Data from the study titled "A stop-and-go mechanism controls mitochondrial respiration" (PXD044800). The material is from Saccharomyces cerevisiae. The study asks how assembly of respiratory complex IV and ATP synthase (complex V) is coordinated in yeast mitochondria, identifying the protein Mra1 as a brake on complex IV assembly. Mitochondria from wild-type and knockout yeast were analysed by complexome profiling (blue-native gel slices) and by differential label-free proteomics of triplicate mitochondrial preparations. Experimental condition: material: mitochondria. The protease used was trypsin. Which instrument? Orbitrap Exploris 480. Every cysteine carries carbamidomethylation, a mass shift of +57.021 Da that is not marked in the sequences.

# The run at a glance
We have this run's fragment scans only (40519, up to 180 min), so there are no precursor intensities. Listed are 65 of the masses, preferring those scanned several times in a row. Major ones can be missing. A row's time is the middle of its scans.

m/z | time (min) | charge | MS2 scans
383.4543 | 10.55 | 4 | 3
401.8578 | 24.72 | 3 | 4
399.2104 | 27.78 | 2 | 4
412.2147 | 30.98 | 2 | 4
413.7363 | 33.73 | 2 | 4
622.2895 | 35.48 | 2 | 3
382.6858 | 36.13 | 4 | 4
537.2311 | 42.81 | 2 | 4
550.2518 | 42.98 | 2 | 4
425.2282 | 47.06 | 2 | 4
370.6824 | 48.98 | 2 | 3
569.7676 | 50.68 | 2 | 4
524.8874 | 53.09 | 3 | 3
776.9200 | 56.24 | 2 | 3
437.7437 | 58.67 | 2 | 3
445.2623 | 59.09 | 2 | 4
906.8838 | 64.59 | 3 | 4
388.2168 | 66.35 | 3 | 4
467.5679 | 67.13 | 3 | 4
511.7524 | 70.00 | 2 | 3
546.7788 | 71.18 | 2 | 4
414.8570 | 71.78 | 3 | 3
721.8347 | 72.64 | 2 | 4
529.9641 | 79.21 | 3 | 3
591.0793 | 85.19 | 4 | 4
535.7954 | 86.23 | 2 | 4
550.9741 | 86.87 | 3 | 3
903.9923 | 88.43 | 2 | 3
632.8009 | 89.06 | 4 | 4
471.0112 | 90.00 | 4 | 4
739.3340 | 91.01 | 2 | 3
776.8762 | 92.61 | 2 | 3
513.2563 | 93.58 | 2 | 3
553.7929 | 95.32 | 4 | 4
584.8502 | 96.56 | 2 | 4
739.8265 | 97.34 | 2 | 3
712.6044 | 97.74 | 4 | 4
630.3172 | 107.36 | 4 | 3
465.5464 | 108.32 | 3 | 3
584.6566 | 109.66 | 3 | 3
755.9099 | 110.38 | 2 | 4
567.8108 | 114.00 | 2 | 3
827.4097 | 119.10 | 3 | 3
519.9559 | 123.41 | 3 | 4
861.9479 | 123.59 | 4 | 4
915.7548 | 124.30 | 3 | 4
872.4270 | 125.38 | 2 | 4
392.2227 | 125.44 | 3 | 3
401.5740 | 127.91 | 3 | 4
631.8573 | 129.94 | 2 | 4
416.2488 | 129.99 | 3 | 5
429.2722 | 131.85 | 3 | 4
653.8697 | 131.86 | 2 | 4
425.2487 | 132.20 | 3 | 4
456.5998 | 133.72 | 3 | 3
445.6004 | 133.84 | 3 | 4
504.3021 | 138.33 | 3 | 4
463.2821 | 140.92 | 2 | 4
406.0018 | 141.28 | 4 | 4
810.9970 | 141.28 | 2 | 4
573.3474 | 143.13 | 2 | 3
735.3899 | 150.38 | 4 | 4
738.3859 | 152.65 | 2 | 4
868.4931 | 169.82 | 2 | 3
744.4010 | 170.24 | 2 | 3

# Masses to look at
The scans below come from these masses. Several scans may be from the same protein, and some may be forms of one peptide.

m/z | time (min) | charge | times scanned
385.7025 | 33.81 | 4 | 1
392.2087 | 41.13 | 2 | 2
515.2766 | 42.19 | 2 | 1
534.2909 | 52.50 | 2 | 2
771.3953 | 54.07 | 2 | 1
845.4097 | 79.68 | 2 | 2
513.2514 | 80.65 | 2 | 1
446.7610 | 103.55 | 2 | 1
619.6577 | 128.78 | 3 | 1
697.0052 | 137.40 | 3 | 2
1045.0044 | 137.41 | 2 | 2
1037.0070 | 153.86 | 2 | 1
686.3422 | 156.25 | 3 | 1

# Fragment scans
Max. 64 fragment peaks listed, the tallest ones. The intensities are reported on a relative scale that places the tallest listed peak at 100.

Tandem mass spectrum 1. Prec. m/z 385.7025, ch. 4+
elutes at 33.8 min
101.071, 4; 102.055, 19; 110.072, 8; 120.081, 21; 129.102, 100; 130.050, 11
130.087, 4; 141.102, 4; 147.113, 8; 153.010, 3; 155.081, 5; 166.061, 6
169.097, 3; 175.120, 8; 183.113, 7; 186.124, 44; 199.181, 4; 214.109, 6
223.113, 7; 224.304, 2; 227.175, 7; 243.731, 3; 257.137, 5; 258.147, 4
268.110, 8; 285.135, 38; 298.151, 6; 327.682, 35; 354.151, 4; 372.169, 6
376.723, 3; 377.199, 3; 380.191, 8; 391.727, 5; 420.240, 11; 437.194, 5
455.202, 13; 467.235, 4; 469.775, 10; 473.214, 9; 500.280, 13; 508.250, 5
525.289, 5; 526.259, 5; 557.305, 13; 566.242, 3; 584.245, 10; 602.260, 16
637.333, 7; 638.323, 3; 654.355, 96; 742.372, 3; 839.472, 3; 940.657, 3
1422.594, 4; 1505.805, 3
Interpreted peaks: 147.113: y1, 500.280: y4, 557.305: y5, 654.355: y6, 327.682: y6++, 391.727: y7++, 839.472: y8, 420.240: y8++, 469.775: y9++, 285.135: b2, 372.169: b3, 473.214: b4, 602.260: b5, 129.102: y1-H2O, 130.087: y1-NH3, 258.147: y2-NH3, 637.333: y6-NH3, 525.289: y10-H2O++, 455.202: b4-H2O, 584.245: b5-H2O, 257.137: a2, 155.081: internal PG, 186.124: internal GK, 380.191: internal PGPQ, 508.250: internal PGPQQ, 101.071: immonium Q, 102.055: immonium E, 110.072: immonium H, 120.081: immonium F
Sequence: FHSTEVGKPGPQQK - 99%
Protein: External NADH-ubiquinone oxidoreductase 2, mitochondrial (NDE2, Q07500)

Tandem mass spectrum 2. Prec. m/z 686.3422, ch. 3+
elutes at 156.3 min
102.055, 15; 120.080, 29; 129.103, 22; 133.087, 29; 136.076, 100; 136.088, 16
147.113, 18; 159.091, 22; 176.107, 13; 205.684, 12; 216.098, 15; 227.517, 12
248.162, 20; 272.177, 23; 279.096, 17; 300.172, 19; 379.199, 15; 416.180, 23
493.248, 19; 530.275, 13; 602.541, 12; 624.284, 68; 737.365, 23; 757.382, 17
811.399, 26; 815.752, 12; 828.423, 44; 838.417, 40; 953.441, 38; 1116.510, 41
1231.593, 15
Interpreted peaks: 147.113: y1, 248.162: y2, 379.199: y3, 493.248: y4, 624.284: y5, 737.365: y6, 838.417: y7, 953.441: y8, 1116.510: y9, 300.172: b2, 757.382: b6, 828.423: b7, 129.103: y1-H2O, 811.399: b7-NH3, 272.177: a2, 216.098: internal SQ, 279.096: internal YD, 416.180: internal SQEA, 102.055: immonium E, 136.076: immonium Y, 159.091: immonium W
Sequence: WLISQEAIYDTIMNMTK - 99%
Protein: ATP synthase subunit a (ATP6, P00854)

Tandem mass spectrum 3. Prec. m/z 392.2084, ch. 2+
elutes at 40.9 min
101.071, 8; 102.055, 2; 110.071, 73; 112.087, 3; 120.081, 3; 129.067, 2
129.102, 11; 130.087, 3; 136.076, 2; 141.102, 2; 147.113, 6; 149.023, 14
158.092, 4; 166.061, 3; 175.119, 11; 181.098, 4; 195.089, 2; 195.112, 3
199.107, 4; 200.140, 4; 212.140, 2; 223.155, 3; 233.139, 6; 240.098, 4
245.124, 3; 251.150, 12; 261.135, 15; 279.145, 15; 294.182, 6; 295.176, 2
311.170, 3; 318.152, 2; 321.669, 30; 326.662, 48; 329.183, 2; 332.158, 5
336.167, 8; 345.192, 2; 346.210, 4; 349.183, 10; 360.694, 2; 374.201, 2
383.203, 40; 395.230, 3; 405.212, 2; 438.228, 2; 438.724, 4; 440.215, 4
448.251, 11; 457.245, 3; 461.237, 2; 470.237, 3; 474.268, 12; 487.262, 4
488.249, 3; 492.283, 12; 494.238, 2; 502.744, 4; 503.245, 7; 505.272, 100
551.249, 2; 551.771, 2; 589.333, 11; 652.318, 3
Interpreted peaks: none
Sequence: unidentified

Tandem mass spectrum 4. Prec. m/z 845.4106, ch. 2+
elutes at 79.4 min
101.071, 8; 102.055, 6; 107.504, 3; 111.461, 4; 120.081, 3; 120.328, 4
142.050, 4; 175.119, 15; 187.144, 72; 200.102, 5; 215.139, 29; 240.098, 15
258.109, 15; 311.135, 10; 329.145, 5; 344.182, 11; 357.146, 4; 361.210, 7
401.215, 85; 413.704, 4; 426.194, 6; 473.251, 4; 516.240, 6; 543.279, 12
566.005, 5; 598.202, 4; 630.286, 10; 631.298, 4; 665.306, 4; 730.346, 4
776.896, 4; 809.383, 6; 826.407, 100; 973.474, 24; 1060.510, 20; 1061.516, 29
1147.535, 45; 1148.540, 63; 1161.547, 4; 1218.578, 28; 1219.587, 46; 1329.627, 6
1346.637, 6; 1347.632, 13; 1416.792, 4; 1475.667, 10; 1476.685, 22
Interpreted peaks: 175.119: y1, 401.215: y3, 516.240: y4, 630.286: y5, 826.407: y7, 413.704: y7++, 973.474: y8, 1060.510: y9, 1147.535: y10, 1218.578: y11, 1346.637: y12, 1475.667: y13, 215.139: b2, 344.182: b3, 543.279: b5, 809.383: y7-NH3, 665.306: y12-NH3++, 187.144: a2, 200.102: internal QA, 240.098: internal EQ-H2O, 258.109: internal EQ, 311.135: internal EQA-H2O, 329.145: internal EQA, 101.071: immonium Q, 102.055: immonium E, 120.081: immonium F, 1148.540: y10 M+1
Sequence: TIEQASSFPVNDPER - 99%
Protein: External NADH-ubiquinone oxidoreductase 2, mitochondrial (NDE2, Q07500)

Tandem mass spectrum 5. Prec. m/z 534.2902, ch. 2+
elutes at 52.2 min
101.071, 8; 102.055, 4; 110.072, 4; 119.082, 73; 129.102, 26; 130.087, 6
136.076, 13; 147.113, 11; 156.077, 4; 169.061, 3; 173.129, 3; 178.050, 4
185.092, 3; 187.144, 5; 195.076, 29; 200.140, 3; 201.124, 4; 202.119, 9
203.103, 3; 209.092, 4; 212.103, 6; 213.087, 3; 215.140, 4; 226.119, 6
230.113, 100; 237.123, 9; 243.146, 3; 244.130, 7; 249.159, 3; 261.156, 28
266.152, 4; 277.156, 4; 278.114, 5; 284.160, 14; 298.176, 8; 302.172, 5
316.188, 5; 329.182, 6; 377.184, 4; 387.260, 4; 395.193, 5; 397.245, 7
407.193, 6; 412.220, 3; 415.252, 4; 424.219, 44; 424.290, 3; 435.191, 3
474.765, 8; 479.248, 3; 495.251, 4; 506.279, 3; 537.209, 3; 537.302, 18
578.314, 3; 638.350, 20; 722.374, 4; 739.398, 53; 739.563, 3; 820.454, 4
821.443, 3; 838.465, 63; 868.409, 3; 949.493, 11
Interpreted peaks: 147.113: y1, 261.156: y2, 424.219: y3, 537.302: y4, 638.350: y5, 739.398: y6, 838.465: y7, 230.113: b2, 329.182: b3, 129.102: y1-H2O, 130.087: y1-NH3, 243.146: y2-H2O, 244.130: y2-NH3, 407.193: y3-NH3, 722.374: y6-NH3, 820.454: y7-H2O, 821.443: y7-NH3, 949.493: y8-NH3, 474.765: y8-H2O++, 212.103: b2-H2O, 213.087: b2-NH3, 412.220: b4-H2O, 202.119: a2, 173.129: internal VT-CO, 185.092: internal TT-H2O, 187.144: internal TI-CO, 201.124: internal VT, 203.103: internal TT, 215.140: internal TI, 249.159: internal IY-CO, 277.156: internal IY, 278.114: internal YN, 284.160: internal VTT-H2O, 298.176: internal TTI-H2O, 302.172: internal VTT, 316.188: internal TTI, 415.252: internal VTTI, 479.248: internal TTIY, 101.071: immonium Q, 136.076: immonium Y
Sequence: TQVTTIYNK - 99%
Protein: Large ribosomal subunit protein mL58 (MRPL20, P22354)

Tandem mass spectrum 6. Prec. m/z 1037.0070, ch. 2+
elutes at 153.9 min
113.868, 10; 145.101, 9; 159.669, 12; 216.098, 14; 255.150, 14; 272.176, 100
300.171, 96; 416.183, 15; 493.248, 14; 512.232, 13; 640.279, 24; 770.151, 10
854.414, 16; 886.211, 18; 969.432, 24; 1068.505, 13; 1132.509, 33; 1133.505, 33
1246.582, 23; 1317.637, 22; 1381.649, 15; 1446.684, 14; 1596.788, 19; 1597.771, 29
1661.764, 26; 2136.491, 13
Against scan 2, this peptide measures about 15.99 Da heavier. Recurring here: that scan's b2 and y4. Shifted by that mass: scan 2's y5 to 640.279, y7 to 854.414, y8 to 969.432, y9 to 1132.509.
Interpreted peaks: 493.248: y4, 640.279: y5, 854.414: y7, 969.432: y8, 1132.509: y9, 300.171: b2, 1068.505: y9-CH4SO, 272.176: a2, 216.098: internal SQ, 1133.505: y9 M+1
Sequence: WLISQEAIYDTIM[Oxidation]NMTK - 75%; or WLISQEAIYDTIMNM[Oxidation]TK - 10%
The fragments leave the site open.
Protein: ATP synthase subunit a (ATP6, P00854)

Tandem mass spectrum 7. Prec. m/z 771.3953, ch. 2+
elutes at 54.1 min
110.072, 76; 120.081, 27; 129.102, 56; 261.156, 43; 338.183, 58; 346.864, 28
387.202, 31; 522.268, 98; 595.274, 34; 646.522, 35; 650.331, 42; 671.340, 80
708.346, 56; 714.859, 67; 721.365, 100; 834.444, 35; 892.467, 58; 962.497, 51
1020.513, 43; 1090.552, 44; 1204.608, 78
Interpreted peaks: 261.156: y2, 522.268: y4, 650.331: y5, 721.365: y6, 834.444: y7, 962.497: y8, 1090.552: y9, 1204.608: y10, 671.340: y11++, 714.859: y12++, 338.183: b3, 708.346: b6, 892.467: b8, 1020.513: b9, 129.102: y1-H2O, 110.072: immonium H, 120.081: immonium F
Sequence: LSHNQQLAQFNNK - 99%
Protein: Presequence translocated-associated motor subunit PAM17, mitochondrial (PAM17, P36147)

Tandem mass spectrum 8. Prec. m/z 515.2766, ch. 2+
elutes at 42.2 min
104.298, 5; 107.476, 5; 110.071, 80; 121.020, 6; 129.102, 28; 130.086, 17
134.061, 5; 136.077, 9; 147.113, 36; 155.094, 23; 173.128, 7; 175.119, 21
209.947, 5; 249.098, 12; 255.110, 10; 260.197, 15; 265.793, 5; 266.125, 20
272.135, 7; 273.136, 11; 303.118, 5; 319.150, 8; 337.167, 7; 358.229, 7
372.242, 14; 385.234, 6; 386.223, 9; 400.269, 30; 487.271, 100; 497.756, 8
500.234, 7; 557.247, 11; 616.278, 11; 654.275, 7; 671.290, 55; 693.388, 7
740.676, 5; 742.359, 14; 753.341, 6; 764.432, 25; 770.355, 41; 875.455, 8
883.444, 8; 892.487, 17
Interpreted peaks: 147.113: y1, 260.197: y2, 693.388: y6, 764.432: y7, 892.487: y8, 266.125: b2, 337.167: b3, 557.247: b5, 671.290: b6, 770.355: b7, 883.444: b8, 129.102: y1-H2O, 130.086: y1-NH3, 875.455: y8-NH3, 249.098: b2-NH3, 319.150: b3-H2O, 742.359: a7, 110.071: immonium H, 136.077: immonium Y
Sequence: HQAYGNVIK - 99%
Protein: Mitochondrial COX1 translation regulator PET309 (PET309, P32522)

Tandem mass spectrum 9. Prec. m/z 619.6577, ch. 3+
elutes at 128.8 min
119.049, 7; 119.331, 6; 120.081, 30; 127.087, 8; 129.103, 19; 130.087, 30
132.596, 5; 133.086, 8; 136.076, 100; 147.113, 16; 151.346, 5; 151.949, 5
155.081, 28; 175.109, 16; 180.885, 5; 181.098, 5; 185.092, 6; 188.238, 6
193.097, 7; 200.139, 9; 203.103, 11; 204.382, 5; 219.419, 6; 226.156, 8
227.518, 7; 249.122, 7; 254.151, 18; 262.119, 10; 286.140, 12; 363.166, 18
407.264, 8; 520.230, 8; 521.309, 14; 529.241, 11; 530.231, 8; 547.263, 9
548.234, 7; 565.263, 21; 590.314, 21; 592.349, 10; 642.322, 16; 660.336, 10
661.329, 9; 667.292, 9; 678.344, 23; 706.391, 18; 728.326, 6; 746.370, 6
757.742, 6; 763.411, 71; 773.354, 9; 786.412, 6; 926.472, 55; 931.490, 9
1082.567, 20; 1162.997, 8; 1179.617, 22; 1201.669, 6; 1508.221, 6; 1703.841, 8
Interpreted peaks: 147.113: y1, 407.264: y3, 521.309: y4, 592.349: y5, 706.391: y6, 763.411: y7, 926.472: y8, 1082.567: y10, 1179.617: y11, 590.314: y11++, 203.103: b2, 565.263: b5, 678.344: b6, 931.490: b9, 129.103: y1-H2O, 130.087: y1-NH3, 185.092: b2-H2O, 286.140: b3-H2O, 548.234: b5-NH3, 660.336: b6-H2O, 175.109: a2, 127.087: internal PG-CO, 155.081: internal PG, 249.122: internal TF, 254.151: internal PGV, 262.119: internal FN, 363.166: internal TFN, 120.081: immonium F, 136.076: immonium Y
Sequence: TTTFNIPGVYGNANFLK - 99%
Protein: External NADH-ubiquinone oxidoreductase 2, mitochondrial (NDE2, Q07500)

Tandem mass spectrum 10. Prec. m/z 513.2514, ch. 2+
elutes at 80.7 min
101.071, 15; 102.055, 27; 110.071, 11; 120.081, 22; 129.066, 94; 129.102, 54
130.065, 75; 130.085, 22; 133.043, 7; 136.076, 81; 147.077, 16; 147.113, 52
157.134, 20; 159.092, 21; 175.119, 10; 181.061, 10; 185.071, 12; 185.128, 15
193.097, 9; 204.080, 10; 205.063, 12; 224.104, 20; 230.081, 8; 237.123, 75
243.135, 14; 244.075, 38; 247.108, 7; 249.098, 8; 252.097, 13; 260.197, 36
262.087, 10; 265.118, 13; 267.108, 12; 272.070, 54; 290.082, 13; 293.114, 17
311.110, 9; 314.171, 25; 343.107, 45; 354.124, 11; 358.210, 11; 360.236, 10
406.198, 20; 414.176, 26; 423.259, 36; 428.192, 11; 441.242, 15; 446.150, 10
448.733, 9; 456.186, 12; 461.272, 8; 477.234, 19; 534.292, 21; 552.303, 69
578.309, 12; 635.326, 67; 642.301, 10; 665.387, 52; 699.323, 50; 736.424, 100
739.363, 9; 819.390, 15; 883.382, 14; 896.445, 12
Interpreted peaks: 147.113: y1, 260.197: y2, 423.259: y3, 552.303: y4, 665.387: y5, 736.424: y6, 448.733: y7++, 290.082: b2, 129.102: y1-H2O, 130.085: y1-NH3, 534.292: y4-H2O, 272.070: b2-H2O, 343.107: b3-H2O, 456.186: b4-H2O, 102.055: a1, 262.087: a2, 314.171: internal AIE, 406.198: internal IEY, 477.234: internal AIEY, 133.043: immonium C(cam), 136.076: immonium Y
Sequence: ECAIEYLK - 99%
Protein: Mitochondrial outer membrane protein OM14 (OM14, P38325)

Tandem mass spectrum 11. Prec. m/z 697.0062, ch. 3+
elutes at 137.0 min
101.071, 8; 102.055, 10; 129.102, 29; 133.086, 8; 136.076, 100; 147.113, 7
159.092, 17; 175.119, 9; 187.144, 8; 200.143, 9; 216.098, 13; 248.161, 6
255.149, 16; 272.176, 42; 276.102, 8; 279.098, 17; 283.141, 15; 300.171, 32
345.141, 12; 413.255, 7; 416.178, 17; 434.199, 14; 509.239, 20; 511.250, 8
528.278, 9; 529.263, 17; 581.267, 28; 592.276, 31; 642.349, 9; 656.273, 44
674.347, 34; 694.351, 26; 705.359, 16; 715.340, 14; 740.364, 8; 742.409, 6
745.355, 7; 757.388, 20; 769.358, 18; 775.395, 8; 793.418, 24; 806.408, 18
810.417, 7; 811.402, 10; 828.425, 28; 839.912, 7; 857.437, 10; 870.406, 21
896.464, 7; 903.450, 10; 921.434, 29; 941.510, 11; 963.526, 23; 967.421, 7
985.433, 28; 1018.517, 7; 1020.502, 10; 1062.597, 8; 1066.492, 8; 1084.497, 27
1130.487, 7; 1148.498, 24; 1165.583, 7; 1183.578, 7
Against scan 2, this peptide measures about 31.99 Da heavier. Recurring here: that scan's b2, b6, b7, y1 and y2. Moved by the same mass: that scan's y5 to 656.273, y6 to 769.358, y7 to 870.406, y8 to 985.433, y9 to 1148.498.
Interpreted peaks: 147.113: y1, 248.161: y2, 509.239: y4, 656.273: y5, 769.358: y6, 870.406: y7, 985.433: y8, 1148.498: y9, 300.171: b2, 413.255: b3, 757.388: b6, 828.425: b7, 941.510: b8, 129.102: y1-H2O, 592.276: y5-CH4SO, 705.359: y6-CH4SO, 806.408: y7-CH4SO, 921.434: y8-CH4SO, 967.421: y8-H2O, 1084.497: y9-CH4SO, 1130.487: y9-H2O, 740.364: b6-NH3, 810.417: b7-H2O, 811.402: b7-NH3, 272.176: a2, 216.098: internal SQ, 279.098: internal YD, 345.141: internal SQE, 416.178: internal SQEA, 101.071: immonium Q, 102.055: immonium E, 136.076: immonium Y, 159.092: immonium W
Sequence: WLISQEAIYDTIM[Oxidation]NM[Oxidation]TK - 99%
Protein: ATP synthase subunit a (ATP6, P00854)

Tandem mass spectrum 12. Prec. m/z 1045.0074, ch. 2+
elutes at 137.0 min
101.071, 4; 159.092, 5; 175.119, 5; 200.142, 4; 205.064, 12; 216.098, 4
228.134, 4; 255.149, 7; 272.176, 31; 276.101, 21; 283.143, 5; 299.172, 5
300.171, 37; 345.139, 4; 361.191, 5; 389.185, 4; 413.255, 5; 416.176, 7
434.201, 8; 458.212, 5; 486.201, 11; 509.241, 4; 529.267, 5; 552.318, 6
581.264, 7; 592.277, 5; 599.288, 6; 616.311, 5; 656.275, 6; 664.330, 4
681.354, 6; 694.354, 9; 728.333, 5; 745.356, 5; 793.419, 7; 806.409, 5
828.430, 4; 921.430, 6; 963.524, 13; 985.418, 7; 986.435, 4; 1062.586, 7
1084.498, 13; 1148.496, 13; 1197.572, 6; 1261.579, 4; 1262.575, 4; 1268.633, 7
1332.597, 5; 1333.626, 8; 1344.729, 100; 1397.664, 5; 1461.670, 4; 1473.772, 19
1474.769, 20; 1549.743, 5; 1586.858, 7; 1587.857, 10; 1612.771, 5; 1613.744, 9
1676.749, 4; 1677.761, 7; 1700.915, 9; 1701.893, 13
The same neutral mass as scan 11, in a different charge state and at about the same time. Shared peaks include that scan's b2, b3, b7, y4, y5 and y9.
Interpreted peaks: 509.241: y4, 656.275: y5, 1148.496: y9, 1261.579: y10, 1461.670: y12, 1676.749: y14, 300.171: b2, 413.255: b3, 828.430: b7, 592.277: y5-CH4SO, 806.409: y7-CH4SO, 921.430: y8-CH4SO, 1084.498: y9-CH4SO, 1397.664: y12-CH4SO, 1677.761: b14-NH3, 272.176: a2, 345.139: internal SQE, 416.176: internal SQEA, 101.071: immonium Q, 159.092: immonium W, 1262.575: y10 M+1
Sequence: WLISQEAIYDTIM[Oxidation]NM[Oxidation]TK - 99%
Protein: ATP synthase subunit a (ATP6, P00854)

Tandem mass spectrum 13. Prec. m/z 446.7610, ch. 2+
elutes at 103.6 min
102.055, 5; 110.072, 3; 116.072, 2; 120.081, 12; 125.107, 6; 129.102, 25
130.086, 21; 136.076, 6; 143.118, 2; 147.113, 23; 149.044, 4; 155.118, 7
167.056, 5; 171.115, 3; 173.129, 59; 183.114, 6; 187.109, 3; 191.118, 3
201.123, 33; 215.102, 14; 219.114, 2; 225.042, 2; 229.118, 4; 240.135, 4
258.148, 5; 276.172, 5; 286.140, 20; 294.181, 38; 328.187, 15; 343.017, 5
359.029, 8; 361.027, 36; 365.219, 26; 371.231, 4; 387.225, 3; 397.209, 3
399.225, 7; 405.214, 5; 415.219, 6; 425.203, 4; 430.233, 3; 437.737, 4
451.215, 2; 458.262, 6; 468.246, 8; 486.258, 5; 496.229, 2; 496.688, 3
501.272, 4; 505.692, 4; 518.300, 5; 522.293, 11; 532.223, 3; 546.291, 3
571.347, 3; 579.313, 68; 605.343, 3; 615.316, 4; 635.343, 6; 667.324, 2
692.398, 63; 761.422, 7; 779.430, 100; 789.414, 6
Interpreted peaks: 522.293: y4, 692.398: y6, 779.430: y7, 201.123: b2, 258.148: b3, 371.231: b4, 486.258: b5, 761.422: b7, 183.114: b2-H2O, 240.135: b3-H2O, 468.246: b5-H2O, 173.129: a2, 458.262: a5, 143.118: internal GI-CO, 171.115: internal GI, 229.118: internal ID, 276.172: internal KF, 286.140: internal GID, 120.081: immonium F
Sequence: LSGIDKFL - 99%
Protein: Alpha-mannosidase (AMS1, P22855)

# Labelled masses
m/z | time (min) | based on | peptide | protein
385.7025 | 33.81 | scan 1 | FHSTEVGKPGPQQK | NDE2
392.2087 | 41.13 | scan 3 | unassigned | -
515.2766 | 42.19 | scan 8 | HQAYGNVIK | PET309
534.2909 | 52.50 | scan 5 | TQVTTIYNK | MRPL20
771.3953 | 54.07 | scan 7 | LSHNQQLAQFNNK | PAM17
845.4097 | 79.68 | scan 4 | TIEQASSFPVNDPER | NDE2
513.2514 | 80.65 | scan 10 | ECAIEYLK | OM14
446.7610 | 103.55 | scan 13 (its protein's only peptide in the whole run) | LSGIDKFL | AMS1 (rests on one peptide)
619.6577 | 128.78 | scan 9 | TTTFNIPGVYGNANFLK | NDE2
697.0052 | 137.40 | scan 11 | WLISQEAIYDTIM[Oxidation]NM[Oxidation]TK | ATP6
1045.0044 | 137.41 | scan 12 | WLISQEAIYDTIM[Oxidation]NM[Oxidation]TK | ATP6
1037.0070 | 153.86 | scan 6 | WLISQEAIYDTIM[Oxidation]NMTK (site uncertain) | ATP6
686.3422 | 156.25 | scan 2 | WLISQEAIYDTIMNMTK | ATP6

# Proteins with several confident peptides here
- Scans 1, 4 and 9: 3 peptides of External NADH-ubiquinone oxidoreductase 2, mitochondrial (NDE2, Q07500). These scans cover residues 27-40, 211-227 and 242-256 of its 545 residues.